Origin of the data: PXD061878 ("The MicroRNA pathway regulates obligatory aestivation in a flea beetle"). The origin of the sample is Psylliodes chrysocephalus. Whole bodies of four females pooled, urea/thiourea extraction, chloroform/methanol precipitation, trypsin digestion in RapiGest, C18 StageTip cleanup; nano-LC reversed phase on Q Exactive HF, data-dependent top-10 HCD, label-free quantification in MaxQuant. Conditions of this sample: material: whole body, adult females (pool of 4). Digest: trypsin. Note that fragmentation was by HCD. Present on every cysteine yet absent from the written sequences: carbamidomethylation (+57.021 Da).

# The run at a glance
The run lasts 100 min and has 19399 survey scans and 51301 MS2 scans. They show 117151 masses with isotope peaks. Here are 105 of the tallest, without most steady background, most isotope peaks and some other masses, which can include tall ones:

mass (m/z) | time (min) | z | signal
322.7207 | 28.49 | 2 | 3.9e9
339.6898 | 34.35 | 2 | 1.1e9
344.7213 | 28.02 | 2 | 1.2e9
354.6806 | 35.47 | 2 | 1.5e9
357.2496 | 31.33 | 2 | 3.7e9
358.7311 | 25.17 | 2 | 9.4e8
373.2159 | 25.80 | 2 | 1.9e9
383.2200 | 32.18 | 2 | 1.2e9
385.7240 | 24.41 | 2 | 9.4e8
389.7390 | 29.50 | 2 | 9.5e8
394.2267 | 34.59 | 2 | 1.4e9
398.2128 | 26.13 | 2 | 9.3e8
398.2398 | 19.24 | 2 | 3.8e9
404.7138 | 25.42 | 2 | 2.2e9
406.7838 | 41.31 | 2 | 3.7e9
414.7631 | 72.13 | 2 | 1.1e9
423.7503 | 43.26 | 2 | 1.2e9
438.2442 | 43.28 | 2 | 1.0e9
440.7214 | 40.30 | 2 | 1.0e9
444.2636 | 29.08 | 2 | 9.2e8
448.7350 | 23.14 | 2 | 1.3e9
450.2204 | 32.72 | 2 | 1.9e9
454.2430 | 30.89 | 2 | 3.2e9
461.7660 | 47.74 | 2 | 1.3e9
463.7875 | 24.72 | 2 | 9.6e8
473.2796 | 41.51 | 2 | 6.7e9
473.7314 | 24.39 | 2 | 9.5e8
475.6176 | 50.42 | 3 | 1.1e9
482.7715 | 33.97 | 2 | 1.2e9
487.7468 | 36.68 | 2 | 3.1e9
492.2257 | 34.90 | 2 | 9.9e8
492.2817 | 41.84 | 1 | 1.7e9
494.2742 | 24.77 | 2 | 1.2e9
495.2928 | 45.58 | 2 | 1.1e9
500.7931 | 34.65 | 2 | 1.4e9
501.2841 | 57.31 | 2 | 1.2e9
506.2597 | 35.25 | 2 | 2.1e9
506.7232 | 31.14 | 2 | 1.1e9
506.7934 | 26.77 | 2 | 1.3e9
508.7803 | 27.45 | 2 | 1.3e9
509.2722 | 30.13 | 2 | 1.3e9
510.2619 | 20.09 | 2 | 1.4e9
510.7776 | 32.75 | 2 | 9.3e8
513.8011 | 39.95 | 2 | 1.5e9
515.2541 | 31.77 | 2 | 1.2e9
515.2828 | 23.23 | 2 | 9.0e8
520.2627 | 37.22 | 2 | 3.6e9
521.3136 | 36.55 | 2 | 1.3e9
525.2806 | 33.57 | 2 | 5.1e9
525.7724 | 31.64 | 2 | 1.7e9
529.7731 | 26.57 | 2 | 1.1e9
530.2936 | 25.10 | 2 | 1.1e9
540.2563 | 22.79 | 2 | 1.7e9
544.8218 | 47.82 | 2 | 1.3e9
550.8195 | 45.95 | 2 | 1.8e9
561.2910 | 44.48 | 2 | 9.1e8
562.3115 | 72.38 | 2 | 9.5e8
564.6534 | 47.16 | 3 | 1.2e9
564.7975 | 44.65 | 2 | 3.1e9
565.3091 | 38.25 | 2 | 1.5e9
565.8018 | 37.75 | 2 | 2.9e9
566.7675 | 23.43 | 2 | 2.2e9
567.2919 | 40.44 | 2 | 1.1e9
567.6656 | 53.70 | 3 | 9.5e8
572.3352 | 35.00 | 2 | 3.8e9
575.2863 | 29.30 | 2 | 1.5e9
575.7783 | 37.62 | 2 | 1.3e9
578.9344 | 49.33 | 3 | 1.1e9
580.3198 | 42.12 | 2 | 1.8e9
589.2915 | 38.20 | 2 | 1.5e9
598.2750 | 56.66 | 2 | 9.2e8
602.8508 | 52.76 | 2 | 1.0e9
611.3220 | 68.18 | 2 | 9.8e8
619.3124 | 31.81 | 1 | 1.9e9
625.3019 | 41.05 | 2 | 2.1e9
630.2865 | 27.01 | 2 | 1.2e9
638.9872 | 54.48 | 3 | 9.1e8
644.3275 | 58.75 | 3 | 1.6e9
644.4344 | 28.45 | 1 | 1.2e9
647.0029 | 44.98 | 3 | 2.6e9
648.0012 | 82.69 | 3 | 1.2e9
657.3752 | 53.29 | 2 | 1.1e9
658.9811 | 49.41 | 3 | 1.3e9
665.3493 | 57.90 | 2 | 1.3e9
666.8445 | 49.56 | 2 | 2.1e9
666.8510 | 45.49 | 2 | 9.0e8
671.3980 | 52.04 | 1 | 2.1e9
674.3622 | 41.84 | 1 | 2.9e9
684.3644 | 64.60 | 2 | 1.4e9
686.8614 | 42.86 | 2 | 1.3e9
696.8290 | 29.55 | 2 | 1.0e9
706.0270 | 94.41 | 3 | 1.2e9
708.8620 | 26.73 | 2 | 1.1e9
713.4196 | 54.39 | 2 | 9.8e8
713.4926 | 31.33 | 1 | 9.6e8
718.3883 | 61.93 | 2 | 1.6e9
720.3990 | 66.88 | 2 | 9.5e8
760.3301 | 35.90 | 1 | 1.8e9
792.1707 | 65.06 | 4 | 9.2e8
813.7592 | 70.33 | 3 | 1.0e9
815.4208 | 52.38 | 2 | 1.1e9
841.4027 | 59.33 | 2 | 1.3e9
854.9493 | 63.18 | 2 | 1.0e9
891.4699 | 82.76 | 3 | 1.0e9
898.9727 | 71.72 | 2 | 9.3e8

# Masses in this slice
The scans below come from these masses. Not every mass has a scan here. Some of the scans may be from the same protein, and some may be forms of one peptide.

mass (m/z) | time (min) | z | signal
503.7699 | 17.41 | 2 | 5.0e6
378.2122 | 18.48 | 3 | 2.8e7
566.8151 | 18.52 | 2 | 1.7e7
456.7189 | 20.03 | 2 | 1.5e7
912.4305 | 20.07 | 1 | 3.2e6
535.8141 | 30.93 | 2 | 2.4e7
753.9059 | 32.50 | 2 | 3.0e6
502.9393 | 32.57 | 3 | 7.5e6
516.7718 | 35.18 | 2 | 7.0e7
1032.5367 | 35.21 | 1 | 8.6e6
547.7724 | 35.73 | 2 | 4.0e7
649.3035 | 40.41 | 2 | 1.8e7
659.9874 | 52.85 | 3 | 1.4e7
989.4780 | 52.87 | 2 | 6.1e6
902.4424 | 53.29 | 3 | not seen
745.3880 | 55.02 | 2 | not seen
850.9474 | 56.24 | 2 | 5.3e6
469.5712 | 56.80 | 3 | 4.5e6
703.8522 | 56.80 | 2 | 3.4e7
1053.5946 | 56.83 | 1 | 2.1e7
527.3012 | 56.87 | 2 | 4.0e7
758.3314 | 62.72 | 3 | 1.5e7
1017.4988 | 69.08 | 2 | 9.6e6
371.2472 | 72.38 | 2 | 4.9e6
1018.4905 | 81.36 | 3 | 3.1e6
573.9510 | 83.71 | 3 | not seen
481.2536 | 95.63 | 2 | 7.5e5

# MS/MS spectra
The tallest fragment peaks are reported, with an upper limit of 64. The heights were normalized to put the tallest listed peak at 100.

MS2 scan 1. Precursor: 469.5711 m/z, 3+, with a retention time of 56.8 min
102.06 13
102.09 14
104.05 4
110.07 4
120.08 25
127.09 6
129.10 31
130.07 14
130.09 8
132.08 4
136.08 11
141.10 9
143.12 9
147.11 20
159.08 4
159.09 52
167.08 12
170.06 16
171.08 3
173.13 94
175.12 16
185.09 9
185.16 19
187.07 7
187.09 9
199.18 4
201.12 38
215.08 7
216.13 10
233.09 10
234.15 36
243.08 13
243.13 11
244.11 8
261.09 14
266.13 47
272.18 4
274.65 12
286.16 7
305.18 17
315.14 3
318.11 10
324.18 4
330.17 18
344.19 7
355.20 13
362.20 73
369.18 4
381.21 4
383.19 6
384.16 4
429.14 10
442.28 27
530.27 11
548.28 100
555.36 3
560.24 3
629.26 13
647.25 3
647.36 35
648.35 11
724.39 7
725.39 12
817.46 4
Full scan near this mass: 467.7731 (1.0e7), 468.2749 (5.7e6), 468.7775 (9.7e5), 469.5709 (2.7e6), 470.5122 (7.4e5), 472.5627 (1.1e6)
Explained peaks:
mz,ion
147.11,y1
234.15,y2
305.18,y3
362.20,y4
548.28,y5
274.65,y5^2
324.18,y6^2
817.46,y8
201.12,b2
330.17,b3
129.10,y1-H2O
130.09,y1-NH3
216.13,y2-H2O
344.19,y4-H2O
530.27,y5-H2O
266.13,y5-NH3^2
629.26,b6-H2O
173.13,a2
159.08,AS internal
187.07,EG internal
233.09,EM-CO internal
243.08,EM-H2O internal
243.13,IE internal
244.11,WG internal
261.09,EM internal
286.16,VW internal
315.14,WGA internal
318.11,MEG internal
102.06,Imm-E
104.05,Imm-M
159.09,Imm-W
ID: SIEMEGLVWGASK
Reliability: 99%

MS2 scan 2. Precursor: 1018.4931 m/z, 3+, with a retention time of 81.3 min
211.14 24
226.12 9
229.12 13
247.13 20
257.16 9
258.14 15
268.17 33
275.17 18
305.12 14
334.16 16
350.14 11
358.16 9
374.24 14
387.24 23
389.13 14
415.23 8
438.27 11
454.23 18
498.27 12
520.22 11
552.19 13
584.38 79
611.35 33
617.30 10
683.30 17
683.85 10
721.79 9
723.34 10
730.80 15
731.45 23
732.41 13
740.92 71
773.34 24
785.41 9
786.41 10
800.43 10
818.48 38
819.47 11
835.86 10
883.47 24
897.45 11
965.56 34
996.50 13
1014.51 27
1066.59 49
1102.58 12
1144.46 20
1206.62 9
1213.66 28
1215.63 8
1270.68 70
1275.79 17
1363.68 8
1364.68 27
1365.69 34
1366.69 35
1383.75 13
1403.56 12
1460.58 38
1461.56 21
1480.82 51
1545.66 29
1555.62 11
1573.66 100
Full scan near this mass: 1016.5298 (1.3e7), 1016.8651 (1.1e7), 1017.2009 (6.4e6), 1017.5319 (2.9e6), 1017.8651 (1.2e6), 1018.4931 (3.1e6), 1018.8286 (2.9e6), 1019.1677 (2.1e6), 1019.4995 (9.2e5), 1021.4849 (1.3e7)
Explained peaks:
mz,ion
275.17,y2
374.24,y3
584.38,y5
731.45,y6
818.48,y7
965.56,y8
1066.59,y9
1213.66,y10
1270.68,y11
1383.75,y12
1480.82,y13
740.92,y13^2
883.47,y16^2
229.12,b2
358.16,b3
1144.46,b10
1403.56,b13
1460.58,b14
730.80,b14^2
1573.66,b15
835.86,b16^2
257.16,y2-H2O
258.14,y2-NH3
732.41,y13-NH3^2
721.79,b14-H2O^2
1555.62,b15-H2O
1545.66,a15
211.14,LP internal
268.17,GLP internal
415.23,PLGF internal
438.27,PLVQ internal
ID: LDEFCGEHGVSGDGLPLGFTFSFPLVQK
Reliability: 75%

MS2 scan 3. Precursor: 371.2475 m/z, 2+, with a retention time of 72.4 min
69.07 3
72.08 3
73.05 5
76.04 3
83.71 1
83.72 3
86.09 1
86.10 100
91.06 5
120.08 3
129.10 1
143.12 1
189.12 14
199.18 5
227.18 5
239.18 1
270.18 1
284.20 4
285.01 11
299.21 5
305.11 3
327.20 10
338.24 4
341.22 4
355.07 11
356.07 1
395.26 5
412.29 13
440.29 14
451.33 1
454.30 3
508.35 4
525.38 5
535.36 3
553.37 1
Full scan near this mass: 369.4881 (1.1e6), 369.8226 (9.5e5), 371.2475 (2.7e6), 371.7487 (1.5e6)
Explained peaks:
mz,ion
76.04,y1
189.12,y2
270.18,b3
327.20,b4
440.29,b5
553.37,b6
284.20,y3-H2O
535.36,b6-H2O
143.12,a2
299.21,a4
412.29,a5
525.38,a6
199.18,IL-CO internal
227.18,IL internal
72.08,Imm-V
86.10,Imm-L/I
ID: LGVGILIG
Reliability: 85%
Next best: LGVGIILG, 10%

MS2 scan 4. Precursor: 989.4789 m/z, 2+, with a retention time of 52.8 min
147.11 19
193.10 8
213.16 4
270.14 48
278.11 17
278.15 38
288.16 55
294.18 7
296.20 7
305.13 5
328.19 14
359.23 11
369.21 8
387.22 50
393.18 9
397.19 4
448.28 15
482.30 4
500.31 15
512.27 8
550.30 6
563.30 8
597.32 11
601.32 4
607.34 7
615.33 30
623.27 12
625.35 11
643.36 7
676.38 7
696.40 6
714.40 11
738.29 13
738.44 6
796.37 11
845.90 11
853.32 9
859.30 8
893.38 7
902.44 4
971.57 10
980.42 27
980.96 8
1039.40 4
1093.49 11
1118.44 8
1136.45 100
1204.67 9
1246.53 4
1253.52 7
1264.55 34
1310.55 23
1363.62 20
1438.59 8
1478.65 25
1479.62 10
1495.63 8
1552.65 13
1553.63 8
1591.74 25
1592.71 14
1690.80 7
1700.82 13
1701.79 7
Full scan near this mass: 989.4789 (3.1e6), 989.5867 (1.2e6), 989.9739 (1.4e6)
Explained peaks:
mz,ion
147.11,y1
278.15,y2
393.18,y3
623.27,y5
738.29,y6
853.32,y7
1039.40,y8
1136.45,y9
1264.55,y10
1363.62,y11
1478.65,y12
1591.74,y13
796.37,y13^2
1690.80,y14
845.90,y14^2
902.44,y15^2
288.16,b3
387.22,b4
500.31,b5
615.33,b6
714.40,b7
1118.44,y9-H2O
1246.53,y10-H2O
270.14,b3-H2O
369.21,b4-H2O
482.30,b5-H2O
597.32,b6-H2O
696.40,b7-H2O
359.23,a4
980.96,precursor-NH3^2
213.16,IV internal
328.19,VLD internal
ID: SSIVLDVKPWDDETDMK
Reliability: 99%

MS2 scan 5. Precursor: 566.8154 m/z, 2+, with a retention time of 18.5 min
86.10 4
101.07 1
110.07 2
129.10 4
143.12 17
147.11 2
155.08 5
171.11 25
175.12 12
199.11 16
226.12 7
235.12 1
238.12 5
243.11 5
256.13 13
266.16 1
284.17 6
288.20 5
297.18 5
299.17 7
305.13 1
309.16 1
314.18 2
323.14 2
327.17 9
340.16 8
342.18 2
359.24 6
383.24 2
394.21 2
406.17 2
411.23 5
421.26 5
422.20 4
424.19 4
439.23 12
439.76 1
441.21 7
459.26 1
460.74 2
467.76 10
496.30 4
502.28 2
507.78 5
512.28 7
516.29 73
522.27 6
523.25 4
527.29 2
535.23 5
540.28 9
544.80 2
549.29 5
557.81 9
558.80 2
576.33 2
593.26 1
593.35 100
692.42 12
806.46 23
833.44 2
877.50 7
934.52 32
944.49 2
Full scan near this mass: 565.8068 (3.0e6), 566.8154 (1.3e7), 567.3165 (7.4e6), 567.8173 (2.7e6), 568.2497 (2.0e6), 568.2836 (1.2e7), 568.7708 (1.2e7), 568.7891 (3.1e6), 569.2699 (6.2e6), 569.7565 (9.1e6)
Explained peaks:
mz,ion
175.12,y1
288.20,y2
359.24,y3
496.30,y4
593.35,y5
297.18,y5^2
692.42,y6
806.46,y7
877.50,y8
934.52,y9
467.76,y9^2
516.29,y10^2
199.11,b2
256.13,b3
327.17,b4
441.21,b5
540.28,b6
459.26,y9-NH3^2
507.78,y10-NH3^2
238.12,b3-H2O
309.16,b4-H2O
424.19,b5-NH3
522.27,b6-H2O
523.25,b6-NH3
171.11,a2
299.17,a4
512.28,a6
557.81,precursor-H2O^2
155.08,PG internal
226.12,PGA internal
235.12,PH internal
243.11,GAN internal
340.16,PGAN internal
342.18,GANV internal
439.23,PGANV internal
86.10,Imm-L/I
110.07,Imm-H
ID: TPGANVPHALR
Reliability: 99%

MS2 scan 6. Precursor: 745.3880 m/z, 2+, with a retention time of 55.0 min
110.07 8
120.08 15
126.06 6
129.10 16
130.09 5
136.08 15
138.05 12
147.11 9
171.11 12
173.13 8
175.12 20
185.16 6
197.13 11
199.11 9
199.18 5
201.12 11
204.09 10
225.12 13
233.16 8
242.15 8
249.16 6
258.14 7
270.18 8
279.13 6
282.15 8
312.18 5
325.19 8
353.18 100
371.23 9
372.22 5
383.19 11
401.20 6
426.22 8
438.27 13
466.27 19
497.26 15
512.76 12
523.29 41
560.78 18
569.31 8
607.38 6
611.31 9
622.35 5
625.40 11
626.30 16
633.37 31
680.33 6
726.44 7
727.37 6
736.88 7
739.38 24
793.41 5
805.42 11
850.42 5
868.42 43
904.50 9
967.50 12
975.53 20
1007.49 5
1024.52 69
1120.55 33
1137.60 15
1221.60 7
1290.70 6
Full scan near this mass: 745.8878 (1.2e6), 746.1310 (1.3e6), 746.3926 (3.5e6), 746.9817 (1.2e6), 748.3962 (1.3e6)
Explained peaks:
mz,ion
175.12,y1
312.18,y2
426.22,y3
497.26,y4
626.30,y5
739.38,y6
868.42,y7
967.50,y8
1024.52,y9
512.76,y9^2
1137.60,y10
569.31,y10^2
225.12,b2
353.18,b3
466.27,b4
523.29,b5
622.35,b6
850.42,y7-H2O
1007.49,y9-NH3
975.53,b9-H2O
197.13,a2
325.19,a3
438.27,a4
736.88,precursor-NH3^2
242.15,LQ internal
110.07,Imm-H
ID: [Gln->pyro-Glu]-QLQIGVELEANHR
Reliability: 90%
Probably co-isolated: LGVTPTEIAEGFEK, charge 2, m/z 745.89; its peaks: y1 147.11, b2 171.11, b3 270.18, b4 371.23, y6 680.33, y7 793.41, y10 1120.55, y11 1221.60

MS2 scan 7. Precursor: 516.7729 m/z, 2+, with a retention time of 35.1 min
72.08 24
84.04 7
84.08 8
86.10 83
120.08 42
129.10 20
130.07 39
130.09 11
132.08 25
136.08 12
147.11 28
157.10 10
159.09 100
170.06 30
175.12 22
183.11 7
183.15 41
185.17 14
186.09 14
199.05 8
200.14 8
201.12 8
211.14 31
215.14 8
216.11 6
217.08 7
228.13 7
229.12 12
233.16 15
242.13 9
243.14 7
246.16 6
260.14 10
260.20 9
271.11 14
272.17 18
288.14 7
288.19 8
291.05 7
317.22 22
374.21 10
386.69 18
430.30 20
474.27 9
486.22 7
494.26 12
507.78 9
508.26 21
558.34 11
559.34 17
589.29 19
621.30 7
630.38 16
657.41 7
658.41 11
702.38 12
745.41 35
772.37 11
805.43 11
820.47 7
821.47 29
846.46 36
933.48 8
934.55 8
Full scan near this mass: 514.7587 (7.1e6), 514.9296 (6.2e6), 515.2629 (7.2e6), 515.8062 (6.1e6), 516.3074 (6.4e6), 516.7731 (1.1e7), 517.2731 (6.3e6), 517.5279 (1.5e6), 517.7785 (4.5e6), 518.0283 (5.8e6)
Explained peaks:
mz,ion
147.11,y1
260.20,y2
317.22,y3
430.30,y4
559.34,y5
630.38,y6
745.41,y7
846.46,y8
288.14,b2
129.10,y1-H2O
130.09,y1-NH3
260.14,a2
508.26,precursor-NH3^2
84.04,Imm-E-H2O
84.08,Imm-K-NH3
86.10,Imm-L/I
159.09,Imm-W
ID: WTDAELGIK
Reliability: 99%

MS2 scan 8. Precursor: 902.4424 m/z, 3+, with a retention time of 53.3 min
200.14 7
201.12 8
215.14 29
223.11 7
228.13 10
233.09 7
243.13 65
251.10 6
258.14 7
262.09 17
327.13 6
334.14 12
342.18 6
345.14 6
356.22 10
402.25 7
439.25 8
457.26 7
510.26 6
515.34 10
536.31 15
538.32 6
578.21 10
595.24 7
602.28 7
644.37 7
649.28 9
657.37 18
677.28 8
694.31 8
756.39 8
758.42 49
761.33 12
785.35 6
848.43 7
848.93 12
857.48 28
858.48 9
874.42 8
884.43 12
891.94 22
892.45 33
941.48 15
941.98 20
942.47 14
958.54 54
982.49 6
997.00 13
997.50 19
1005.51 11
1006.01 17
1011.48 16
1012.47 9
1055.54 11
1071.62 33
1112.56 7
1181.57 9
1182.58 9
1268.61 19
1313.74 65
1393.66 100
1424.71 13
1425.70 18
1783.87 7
Explained peaks:
mz,ion
761.33,y5
874.42,y6
1011.48,y7
1181.57,y9
1268.61,y10
1424.71,y12
848.43,y15^2
891.94,y16^2
941.48,y17^2
1005.51,y18^2
251.10,b2
595.24,b5
694.31,b6
258.14,y2-NH3
997.00,y18-NH3^2
233.09,b2-H2O
334.14,b3-H2O
578.21,b5-NH3
677.28,b6-NH3
223.11,a2
327.13,TEN-H2O internal
342.18,NVQ internal
345.14,TEN internal
848.93,y15^2 iso1
892.45,y16^2 iso1
941.98,y17^2 iso1
997.50,y18-NH3^2 iso1
1006.01,y18^2 iso1
ID: YSTENVQVSGTLGVSGIHLCYYQK with an M+2 precursor
Reliability: 80%
Next best: YSTENVQ[Deamidated]VSGTLGVSGIHLCYYQK with an M+1 precursor, 20%

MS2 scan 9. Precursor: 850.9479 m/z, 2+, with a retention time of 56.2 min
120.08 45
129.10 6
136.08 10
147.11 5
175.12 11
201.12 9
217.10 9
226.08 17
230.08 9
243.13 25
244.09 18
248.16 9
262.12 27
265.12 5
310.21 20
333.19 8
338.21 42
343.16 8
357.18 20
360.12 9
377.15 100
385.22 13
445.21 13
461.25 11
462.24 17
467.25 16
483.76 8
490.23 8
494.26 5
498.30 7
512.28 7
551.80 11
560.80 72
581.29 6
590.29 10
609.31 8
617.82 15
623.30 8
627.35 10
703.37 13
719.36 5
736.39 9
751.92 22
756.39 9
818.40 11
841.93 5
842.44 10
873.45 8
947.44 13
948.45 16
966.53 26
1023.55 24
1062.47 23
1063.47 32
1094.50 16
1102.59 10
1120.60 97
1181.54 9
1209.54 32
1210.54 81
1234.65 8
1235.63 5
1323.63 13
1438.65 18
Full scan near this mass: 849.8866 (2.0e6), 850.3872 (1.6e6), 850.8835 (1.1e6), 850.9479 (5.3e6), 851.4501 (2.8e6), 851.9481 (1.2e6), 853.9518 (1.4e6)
Explained peaks:
mz,ion
147.11,y1
248.16,y2
385.22,y3
498.30,y4
627.35,y5
756.39,y6
966.53,y8
483.76,y8^2
1023.55,y9
512.28,y9^2
1120.60,y10
560.80,y10^2
1234.65,y11
617.82,y11^2
338.21,b3
467.25,b4
581.29,b5
129.10,y1-H2O
1102.59,y10-H2O
551.80,y10-H2O^2
609.31,y11-NH3^2
310.21,a3
842.44,precursor-NH3^2
357.18,IEN internal
494.26,PGPLE internal
623.30,PGPLEE internal
ID: [Gln->pyro-Glu]-QLIENPGPLEEIHTK
Reliability: 99%
Probably co-isolated: FNDIFDEDLEQSAR, charge 2, m/z 849.88; its peaks: y1 175.12, b2 262.12, y3 333.19, b3 377.15, y4 461.25, b4 490.23, y5 590.29, y6 703.37, y7 818.40, y8 947.44, y9 1062.47, y10 1209.54

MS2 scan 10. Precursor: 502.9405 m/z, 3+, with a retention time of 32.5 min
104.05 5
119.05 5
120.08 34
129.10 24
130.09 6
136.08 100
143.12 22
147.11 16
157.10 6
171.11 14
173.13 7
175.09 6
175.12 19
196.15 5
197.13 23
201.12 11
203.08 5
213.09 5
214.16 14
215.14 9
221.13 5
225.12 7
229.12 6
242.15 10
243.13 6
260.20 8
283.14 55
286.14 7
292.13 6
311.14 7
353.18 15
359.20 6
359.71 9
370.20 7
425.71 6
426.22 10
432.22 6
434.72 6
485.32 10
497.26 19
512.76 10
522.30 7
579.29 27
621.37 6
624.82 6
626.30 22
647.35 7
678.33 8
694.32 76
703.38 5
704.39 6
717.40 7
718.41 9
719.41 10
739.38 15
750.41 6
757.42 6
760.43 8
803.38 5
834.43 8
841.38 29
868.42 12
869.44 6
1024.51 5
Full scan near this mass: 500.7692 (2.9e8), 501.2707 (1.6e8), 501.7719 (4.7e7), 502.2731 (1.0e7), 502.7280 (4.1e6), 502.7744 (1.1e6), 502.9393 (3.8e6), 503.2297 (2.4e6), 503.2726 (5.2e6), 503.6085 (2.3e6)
Against scan 6, the neutral mass is about 17.04 Da heavier. Shared peaks include that scan's y1, y3, y4, y5, y6, y7, y9 and y9^2.
Explained peaks:
mz,ion
175.12,y1
426.22,y3
497.26,y4
626.30,y5
739.38,y6
370.20,y6^2
868.42,y7
434.72,y7^2
1024.51,y9
512.76,y9^2
242.15,b2
425.71,y7-H2O^2
624.82,y11-NH3^2
225.12,b2-NH3
353.18,b3-NH3
522.30,b5-H2O
621.37,b6-H2O
750.41,b7-H2O
214.16,a2
286.14,GVE internal
ID: QLQIGVELEANHR
Reliability: 99%
Probably co-isolated: YFDFQER, charge 2, m/z 502.73; its peaks: b2 311.14, y3 432.22, y4 579.29, y5 694.32, y6 841.38

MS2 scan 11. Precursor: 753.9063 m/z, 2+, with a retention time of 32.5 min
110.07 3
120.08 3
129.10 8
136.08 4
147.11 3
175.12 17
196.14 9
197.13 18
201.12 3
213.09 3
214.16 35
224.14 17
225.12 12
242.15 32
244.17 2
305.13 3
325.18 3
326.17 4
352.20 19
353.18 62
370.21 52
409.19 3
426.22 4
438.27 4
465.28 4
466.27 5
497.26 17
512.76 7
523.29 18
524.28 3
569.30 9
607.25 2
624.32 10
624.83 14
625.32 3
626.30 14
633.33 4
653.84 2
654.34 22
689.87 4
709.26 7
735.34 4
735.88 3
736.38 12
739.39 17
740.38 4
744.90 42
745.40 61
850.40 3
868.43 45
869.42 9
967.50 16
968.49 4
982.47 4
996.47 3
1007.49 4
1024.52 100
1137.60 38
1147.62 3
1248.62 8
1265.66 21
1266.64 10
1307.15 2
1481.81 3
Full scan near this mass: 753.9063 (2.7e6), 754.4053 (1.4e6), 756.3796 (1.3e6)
The same neutral mass as scan 10, in a different charge state and at about the same time. Shared peaks include that scan's y1, y3, y4, y5, y6, y7, y9 and y9^2.
Explained peaks:
mz,ion
175.12,y1
426.22,y3
497.26,y4
626.30,y5
739.39,y6
868.43,y7
967.50,y8
1024.52,y9
512.76,y9^2
1137.60,y10
569.30,y10^2
1265.66,y11
633.33,y11^2
689.87,y12^2
242.15,b2
370.21,b3
409.19,y3-NH3
850.40,y7-H2O
1007.49,y9-NH3
1248.62,y11-NH3
624.32,y11-H2O^2
624.83,y11-NH3^2
224.14,b2-H2O
225.12,b2-NH3
352.20,b3-H2O
353.18,b3-NH3
465.28,b4-H2O
466.27,b4-NH3
523.29,b5-NH3
214.16,a2
744.90,precursor-H2O^2
745.40,precursor-NH3^2
110.07,Imm-H
ID: QLQIGVELEANHR
Reliability: 99%

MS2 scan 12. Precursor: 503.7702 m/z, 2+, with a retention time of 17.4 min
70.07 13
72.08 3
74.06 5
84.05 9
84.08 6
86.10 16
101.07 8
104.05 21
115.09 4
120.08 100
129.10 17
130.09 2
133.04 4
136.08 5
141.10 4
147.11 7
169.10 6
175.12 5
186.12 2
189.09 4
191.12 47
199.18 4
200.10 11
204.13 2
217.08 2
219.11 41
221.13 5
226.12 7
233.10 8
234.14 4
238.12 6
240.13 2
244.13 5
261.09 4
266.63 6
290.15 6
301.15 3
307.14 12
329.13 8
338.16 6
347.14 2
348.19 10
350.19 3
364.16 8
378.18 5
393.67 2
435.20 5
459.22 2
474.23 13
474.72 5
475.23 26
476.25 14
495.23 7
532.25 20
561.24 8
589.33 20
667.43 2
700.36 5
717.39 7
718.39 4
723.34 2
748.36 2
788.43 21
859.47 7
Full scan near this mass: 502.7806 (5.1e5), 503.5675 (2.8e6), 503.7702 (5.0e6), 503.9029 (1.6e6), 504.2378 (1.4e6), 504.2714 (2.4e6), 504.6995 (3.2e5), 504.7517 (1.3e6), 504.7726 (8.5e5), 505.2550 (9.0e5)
Explained peaks:
mz,ion
147.11,y1
234.14,y2
348.19,y3
476.25,y4
589.33,y5
717.39,y6
788.43,y7
859.47,y8
219.11,b2
290.15,b3
129.10,y1-H2O
130.09,y1-NH3
459.22,y4-NH3
700.36,y6-NH3
350.19,y6-H2O^2
191.12,a2
200.10,AQ internal
84.05,Imm-Q-NH3
84.08,Imm-K-NH3
86.10,Imm-L/I
101.07,Imm-Q
120.08,Imm-F
ID: FAAQIQNSK
Reliability: 99%

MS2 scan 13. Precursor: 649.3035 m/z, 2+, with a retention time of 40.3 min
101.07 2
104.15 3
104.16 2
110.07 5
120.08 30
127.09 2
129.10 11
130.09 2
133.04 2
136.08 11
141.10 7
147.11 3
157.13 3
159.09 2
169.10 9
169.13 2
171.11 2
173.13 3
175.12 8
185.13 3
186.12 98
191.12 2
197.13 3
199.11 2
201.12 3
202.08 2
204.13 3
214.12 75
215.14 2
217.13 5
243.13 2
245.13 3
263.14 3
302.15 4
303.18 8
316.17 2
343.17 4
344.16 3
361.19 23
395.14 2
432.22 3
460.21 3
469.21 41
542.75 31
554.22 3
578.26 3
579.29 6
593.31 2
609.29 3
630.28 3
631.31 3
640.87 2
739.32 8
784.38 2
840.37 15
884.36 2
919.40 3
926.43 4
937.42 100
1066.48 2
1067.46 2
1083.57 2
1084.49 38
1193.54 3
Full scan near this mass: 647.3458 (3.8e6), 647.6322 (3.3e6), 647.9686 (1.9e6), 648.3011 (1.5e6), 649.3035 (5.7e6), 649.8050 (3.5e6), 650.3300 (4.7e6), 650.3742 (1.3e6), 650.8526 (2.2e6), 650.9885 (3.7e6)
Explained peaks:
mz,ion
175.12,y1
303.18,y3
432.22,y4
579.29,y5
739.32,y6
840.37,y7
937.42,y8
469.21,y8^2
1084.49,y9
542.75,y9^2
214.12,b2
361.19,b3
919.40,y8-H2O
460.21,y8-H2O^2
1066.48,y9-H2O
1067.46,y9-NH3
343.17,b3-H2O
344.16,b3-NH3
186.12,a2
171.11,PT-CO internal
199.11,PT internal
217.13,FP-CO internal
245.13,FP internal
120.08,Imm-F
133.04,Imm-C(cam)
ID: NVFPTCFEGAR
Reliability: 99%

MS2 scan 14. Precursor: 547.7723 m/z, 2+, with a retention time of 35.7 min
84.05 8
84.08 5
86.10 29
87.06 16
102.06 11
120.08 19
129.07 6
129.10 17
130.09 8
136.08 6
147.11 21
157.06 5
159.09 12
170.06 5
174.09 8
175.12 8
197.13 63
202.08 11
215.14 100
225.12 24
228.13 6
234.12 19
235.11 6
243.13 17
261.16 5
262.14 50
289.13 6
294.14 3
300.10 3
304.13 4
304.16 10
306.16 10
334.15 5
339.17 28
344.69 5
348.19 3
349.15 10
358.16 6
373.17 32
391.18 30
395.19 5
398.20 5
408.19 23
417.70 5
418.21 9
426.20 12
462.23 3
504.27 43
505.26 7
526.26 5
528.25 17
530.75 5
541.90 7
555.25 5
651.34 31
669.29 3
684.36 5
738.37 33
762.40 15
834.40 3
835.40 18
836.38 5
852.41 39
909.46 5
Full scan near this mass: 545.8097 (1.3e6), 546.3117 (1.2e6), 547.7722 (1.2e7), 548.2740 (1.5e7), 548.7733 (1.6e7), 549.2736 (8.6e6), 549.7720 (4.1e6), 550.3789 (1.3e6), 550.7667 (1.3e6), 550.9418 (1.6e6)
Explained peaks:
mz,ion
147.11,y1
262.14,y2
391.18,y3
504.27,y4
651.34,y5
738.37,y6
852.41,y7
243.13,b2
129.10,y1-H2O
130.09,y1-NH3
373.17,y3-H2O
834.40,y7-H2O
417.70,y7-H2O^2
225.12,b2-H2O
339.17,b3-H2O
426.20,b4-H2O
102.06,a1
215.14,a2
174.09,NS-CO internal
202.08,NS internal
228.13,LN internal
235.11,SF internal
261.16,FL internal
349.15,NSF internal
358.16,LED internal
462.23,LNSF internal
84.05,Imm-E-H2O
84.08,Imm-K-NH3
86.10,Imm-L/I
87.06,Imm-N
120.08,Imm-F
ID: ELNSFLEDK
Reliability: 99%

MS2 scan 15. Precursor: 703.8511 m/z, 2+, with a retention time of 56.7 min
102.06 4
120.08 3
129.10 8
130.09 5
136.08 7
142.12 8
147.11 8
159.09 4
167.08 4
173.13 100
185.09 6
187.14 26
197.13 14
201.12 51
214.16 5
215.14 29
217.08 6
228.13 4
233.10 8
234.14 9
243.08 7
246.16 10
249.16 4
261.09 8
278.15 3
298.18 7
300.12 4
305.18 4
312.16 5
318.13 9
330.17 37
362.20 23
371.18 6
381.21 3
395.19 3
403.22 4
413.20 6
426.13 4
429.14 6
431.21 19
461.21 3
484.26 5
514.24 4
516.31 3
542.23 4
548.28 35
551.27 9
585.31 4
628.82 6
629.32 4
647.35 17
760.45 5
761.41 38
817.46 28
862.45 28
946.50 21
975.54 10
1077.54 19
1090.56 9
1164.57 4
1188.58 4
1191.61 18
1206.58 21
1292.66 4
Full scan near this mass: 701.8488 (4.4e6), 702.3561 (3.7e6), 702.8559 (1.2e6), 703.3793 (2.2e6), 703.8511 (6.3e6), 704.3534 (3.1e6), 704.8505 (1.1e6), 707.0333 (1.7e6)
The same neutral mass as scan 1, at another charge and at about the same time. The peaks in common include scan 1's b2, b3, y1, y2, y3, y4, y5 and y8.
Explained peaks:
mz,ion
147.11,y1
234.14,y2
305.18,y3
362.20,y4
548.28,y5
647.35,y6
817.46,y8
946.50,y9
1077.54,y10
1206.58,y11
201.12,b2
330.17,b3
461.21,b4
129.10,y1-H2O
130.09,y1-NH3
1188.58,y11-H2O
312.16,b3-H2O
173.13,a2
233.10,EM-CO internal
243.08,EM-H2O internal
261.09,EM internal
102.06,Imm-E
159.09,Imm-W
ID: SIEMEGLVWGASK
Reliability: 99%
Probably co-isolated: ITTDITPICLMK, charge 2, m/z 703.38; its peaks: b2 215.14, y2 278.15, b4 431.21, y4 551.27, y6 761.41, y7 862.45, y8 975.54, y9 1090.56, y10 1191.61, y11 1292.66

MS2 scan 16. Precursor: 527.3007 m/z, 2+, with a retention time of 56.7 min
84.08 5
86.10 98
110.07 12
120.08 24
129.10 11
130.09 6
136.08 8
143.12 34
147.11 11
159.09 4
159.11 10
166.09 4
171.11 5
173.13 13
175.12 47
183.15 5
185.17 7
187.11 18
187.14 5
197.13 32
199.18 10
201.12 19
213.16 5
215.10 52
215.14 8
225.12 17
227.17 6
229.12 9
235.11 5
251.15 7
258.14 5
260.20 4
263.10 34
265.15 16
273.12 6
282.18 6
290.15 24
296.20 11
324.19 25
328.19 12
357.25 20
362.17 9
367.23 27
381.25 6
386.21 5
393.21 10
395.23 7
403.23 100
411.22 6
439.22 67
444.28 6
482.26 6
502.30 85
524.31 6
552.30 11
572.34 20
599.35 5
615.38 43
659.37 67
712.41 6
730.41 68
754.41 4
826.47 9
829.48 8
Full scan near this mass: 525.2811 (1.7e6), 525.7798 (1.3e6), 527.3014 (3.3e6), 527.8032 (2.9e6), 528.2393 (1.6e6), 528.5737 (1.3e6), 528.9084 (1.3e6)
Explained peaks:
mz,ion
147.11,y1
260.20,y2
357.25,y3
444.28,y4
572.34,y6
659.37,y7
829.48,y9
225.12,b2
395.23,b4
482.26,b5
129.10,y1-H2O
130.09,y1-NH3
197.13,a2
367.23,a4
258.14,GIS internal
84.08,Imm-K-NH3
86.10,Imm-L/I
ID: [Gln->pyro-Glu]-QLGISGASPLK
Reliability: 99%

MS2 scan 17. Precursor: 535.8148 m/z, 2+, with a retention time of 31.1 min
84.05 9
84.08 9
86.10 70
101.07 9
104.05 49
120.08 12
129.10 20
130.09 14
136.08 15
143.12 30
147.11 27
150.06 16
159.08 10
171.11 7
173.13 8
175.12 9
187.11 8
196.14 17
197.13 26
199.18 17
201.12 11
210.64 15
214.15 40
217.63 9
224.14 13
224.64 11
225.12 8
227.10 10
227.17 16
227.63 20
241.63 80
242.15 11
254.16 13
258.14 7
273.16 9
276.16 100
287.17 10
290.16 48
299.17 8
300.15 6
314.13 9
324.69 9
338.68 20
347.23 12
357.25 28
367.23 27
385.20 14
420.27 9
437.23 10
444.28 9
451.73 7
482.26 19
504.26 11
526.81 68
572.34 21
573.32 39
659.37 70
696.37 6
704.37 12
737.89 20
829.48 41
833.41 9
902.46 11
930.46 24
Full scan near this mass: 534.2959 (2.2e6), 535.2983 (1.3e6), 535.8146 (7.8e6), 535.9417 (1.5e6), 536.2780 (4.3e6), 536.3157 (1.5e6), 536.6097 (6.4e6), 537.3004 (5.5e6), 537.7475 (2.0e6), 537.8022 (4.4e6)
Against scan 16, this peptide measures about 17.03 Da heavier. Recurring here: that scan's y1, y3, y4, y6, y7 and y9. Moved by the same mass: scan 16's b2 to 242.15.
Explained peaks:
mz,ion
147.11,y1
357.25,y3
444.28,y4
572.34,y6
659.37,y7
829.48,y9
242.15,b2
299.17,b3
129.10,y1-H2O
130.09,y1-NH3
224.14,b2-H2O
225.12,b2-NH3
482.26,b5-NH3
696.37,b8-H2O
101.07,a1
214.15,a2
526.81,precursor-H2O^2
258.14,GIS internal
84.05,Imm-Q-NH3
84.08,Imm-K-NH3
86.10,Imm-L/I
ID: QLGISGASPLK
Reliability: 99%
Probably co-isolated: MPRPPPPEMPESLK, charge 3, m/z 535.94; its peaks: y3 347.23, b3 385.20, y5 573.32, y6 704.37, y7 833.41, b8 902.46, y8 930.46

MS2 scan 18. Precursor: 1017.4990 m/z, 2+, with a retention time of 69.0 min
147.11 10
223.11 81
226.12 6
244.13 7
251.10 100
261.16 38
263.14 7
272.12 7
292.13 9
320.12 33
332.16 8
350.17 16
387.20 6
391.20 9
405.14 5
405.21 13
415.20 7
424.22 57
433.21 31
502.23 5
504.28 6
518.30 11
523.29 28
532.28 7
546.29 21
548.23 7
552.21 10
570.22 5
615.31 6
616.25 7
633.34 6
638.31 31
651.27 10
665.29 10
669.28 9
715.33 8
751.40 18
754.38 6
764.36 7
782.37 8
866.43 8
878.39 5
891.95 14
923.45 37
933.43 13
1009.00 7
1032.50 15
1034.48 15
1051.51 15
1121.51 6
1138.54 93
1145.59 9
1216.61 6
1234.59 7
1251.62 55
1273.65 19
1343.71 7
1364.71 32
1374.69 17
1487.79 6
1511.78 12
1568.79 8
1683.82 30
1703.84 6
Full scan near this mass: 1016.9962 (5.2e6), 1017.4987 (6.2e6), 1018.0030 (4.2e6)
Explained peaks:
mz,ion
147.11,y1
261.16,y2
424.22,y3
523.29,y4
638.31,y5
751.40,y6
866.43,y7
923.45,y8
1051.51,y9
1138.54,y10
1251.62,y11
1364.71,y12
1511.78,y13
1568.79,y14
1683.82,y15
891.95,y16^2
251.10,b2
350.17,b3
669.28,b6
782.37,b7
244.13,y2-NH3
1034.48,y9-NH3
1121.51,y10-NH3
1234.59,y11-NH3
332.16,b3-H2O
651.27,b6-H2O
764.36,b7-H2O
223.11,a2
754.38,a7
263.14,YV internal
272.12,VN[Deamidated]G internal
320.12,N[Deamidated]GF internal
433.21,N[Deamidated]GFL internal
ID: SYVN[Deamidated]GFLLSQGDIDVYNK with an M+1 precursor
Reliability: 90%

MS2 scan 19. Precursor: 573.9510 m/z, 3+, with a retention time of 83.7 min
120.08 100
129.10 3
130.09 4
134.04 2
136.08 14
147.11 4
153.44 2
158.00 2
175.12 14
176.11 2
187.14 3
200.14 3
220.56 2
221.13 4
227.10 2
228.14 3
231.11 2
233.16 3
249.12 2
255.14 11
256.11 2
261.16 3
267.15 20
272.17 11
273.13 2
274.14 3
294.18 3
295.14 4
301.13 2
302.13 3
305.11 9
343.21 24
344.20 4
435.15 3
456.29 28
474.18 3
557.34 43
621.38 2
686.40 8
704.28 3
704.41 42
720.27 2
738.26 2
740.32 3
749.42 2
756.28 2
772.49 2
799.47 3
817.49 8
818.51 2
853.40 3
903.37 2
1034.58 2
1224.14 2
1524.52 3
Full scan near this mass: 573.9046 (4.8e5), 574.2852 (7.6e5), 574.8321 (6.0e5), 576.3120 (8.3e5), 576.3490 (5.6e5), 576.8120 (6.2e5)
Explained peaks:
mz,ion
175.12,y1
272.17,y2
343.21,y3
456.29,y4
557.34,y5
704.41,y6
817.49,y7
295.14,b2
756.28,b7
255.14,y2-NH3
686.40,y6-H2O
344.20,y6-NH3^2
799.47,y7-H2O
1034.58,y9-NH3
267.15,a2
221.13,FT-CO internal
233.16,FL-CO internal
249.12,FT internal
261.16,FL internal
435.15,FGDD internal
120.08,Imm-F
ID: FFGDDSSFLFTLAPR
Reliability: 99%

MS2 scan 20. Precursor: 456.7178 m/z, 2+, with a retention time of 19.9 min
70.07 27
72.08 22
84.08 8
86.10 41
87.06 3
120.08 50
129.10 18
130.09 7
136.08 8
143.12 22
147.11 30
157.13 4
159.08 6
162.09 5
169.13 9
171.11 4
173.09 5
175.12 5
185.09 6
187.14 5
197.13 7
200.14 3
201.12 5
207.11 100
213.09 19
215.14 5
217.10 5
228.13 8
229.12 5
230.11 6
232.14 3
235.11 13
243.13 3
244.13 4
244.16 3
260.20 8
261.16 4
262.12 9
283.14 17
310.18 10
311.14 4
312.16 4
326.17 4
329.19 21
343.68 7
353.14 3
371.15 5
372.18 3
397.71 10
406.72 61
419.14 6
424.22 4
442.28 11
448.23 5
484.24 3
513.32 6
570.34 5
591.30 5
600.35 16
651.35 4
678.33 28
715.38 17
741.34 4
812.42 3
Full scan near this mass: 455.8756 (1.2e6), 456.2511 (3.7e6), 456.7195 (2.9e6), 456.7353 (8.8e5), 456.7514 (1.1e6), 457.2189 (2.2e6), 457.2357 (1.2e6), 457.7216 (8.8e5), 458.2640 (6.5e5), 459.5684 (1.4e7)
Explained peaks:
mz,ion
147.11,y1
260.20,y2
591.30,y5
678.33,y6
235.11,b2
129.10,y1-H2O
130.09,y1-NH3
217.10,b2-H2O
207.11,a2
419.14,SSDE internal
84.08,Imm-K-NH3
86.10,Imm-L/I
120.08,Imm-F
ID: SFSSDELK
Reliability: 95%
Probably co-isolated: VPDSAIPGR, charge 2, m/z 456.25; its peaks: y1 175.12, b2 197.13, y2 232.14, y3 329.19, y4 442.28, y5 513.32, y6 600.35, y7 715.38

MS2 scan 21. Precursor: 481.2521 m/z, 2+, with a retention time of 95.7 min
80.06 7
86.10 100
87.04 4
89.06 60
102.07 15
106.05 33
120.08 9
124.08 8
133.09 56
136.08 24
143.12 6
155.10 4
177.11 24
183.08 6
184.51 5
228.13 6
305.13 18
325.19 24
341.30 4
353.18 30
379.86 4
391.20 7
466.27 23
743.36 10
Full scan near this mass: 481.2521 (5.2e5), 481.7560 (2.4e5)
Explained peaks:
mz,ion
106.05,y1
183.08,b2
353.18,b4
466.27,b5
743.36,b7
325.19,a4
228.13,LN internal
391.20,LNY internal
86.10,Imm-L/I
136.08,Imm-Y
ID: [Gln->pyro-Glu]-QAGLLNYLS
Reliability: 98%

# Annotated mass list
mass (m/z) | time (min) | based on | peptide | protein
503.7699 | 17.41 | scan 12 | FAAQIQNSK | Uncharacterized protein (A0A9P0CTA2)
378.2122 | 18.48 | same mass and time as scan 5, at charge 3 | TPGANVPHALR | Elongation factor 1-beta (A0A9P0CE77)
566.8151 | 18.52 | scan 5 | TPGANVPHALR | Elongation factor 1-beta (A0A9P0CE77)
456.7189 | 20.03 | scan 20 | SFSSDELK | Elongation factor 1-beta (A0A9P0CE77)
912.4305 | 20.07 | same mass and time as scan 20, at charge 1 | SFSSDELK | Elongation factor 1-beta (A0A9P0CE77)
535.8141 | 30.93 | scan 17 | QLGISGASPLK | Elongation factor 1-beta (A0A9P0CE77)
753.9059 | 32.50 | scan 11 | QLQIGVELEANHR | Uncharacterized protein (A0A9P0CTA2)
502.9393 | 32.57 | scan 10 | QLQIGVELEANHR | Uncharacterized protein (A0A9P0CTA2)
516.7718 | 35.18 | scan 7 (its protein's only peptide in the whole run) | WTDAELGIK | NADH dehydrogenase [ubiquinone] 1 beta subcomplex subunit 2, mitochondrial (A0A9P0DCI7) (rests on one peptide)
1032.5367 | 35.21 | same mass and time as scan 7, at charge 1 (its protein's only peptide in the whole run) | WTDAELGIK | NADH dehydrogenase [ubiquinone] 1 beta subcomplex subunit 2, mitochondrial (A0A9P0DCI7) (rests on one peptide)
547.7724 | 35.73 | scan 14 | ELNSFLEDK | Elongation factor 1-beta (A0A9P0CE77)
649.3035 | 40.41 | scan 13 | NVFPTCFEGAR | Uncharacterized protein (A0A9P0CTA2)
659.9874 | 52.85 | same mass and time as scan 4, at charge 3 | SSIVLDVKPWDDETDMK | Elongation factor 1-beta (A0A9P0CE77)
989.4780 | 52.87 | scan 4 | SSIVLDVKPWDDETDMK | Elongation factor 1-beta (A0A9P0CE77)
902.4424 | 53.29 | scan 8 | YSTENVQVSGTLGVSGIHLCYYQK with an M+2 precursor (uncertain) | Uncharacterized protein (A0A9P0CTA2)
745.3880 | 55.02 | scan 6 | [Gln->pyro-Glu]-QLQIGVELEANHR | Uncharacterized protein (A0A9P0CTA2)
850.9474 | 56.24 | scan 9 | [Gln->pyro-Glu]-QLIENPGPLEEIHTK | Uncharacterized protein (A0A9P0CTA2)
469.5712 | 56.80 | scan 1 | SIEMEGLVWGASK | Elongation factor 1-beta (A0A9P0CE77)
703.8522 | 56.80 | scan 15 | SIEMEGLVWGASK | Elongation factor 1-beta (A0A9P0CE77)
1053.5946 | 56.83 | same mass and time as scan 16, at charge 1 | [Gln->pyro-Glu]-QLGISGASPLK | Elongation factor 1-beta (A0A9P0CE77)
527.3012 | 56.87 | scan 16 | [Gln->pyro-Glu]-QLGISGASPLK | Elongation factor 1-beta (A0A9P0CE77)
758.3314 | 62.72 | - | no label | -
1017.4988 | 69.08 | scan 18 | SYVN[Deamidated]GFLLSQGDIDVYNK with an M+1 precursor | Elongation factor 1-beta (A0A9P0CE77)
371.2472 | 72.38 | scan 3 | LGVGILIG | Uncharacterized protein (A0A9P0CTA2)
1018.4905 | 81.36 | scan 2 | LDEFCGEHGVSGDGLPLGFTFSFPLVQK (uncertain) | -
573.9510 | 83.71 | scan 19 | FFGDDSSFLFTLAPR | MTOR-associated protein MEAK7 (A0A9P0D2E5)
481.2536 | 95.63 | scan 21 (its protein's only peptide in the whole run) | [Gln->pyro-Glu]-QAGLLNYLS | Multidrug resistance-associated protein lethal(2)03659 (A0A9P0GAV8) (rests on one peptide)

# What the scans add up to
- Scans 1, 4, 5, 14, 15, 16, 17, 18 and 20: 7 peptides of Elongation factor 1-beta (PSYICH_LOCUS2090, A0A9P0CE77). These scans cover residues 14-40, 44-54, 61-79, 134-150 and 158-170 of its 219 residues.
- Scans 3, 6, 8, 9, 10, 11, 12 and 13: 6 peptides of Uncharacterized protein (PSYICH_LOCUS6138, A0A9P0CTA2). These scans cover residues 29-43, 46-56, 130-138, 211-234, 238-250 and 311-318 of its 318 residues.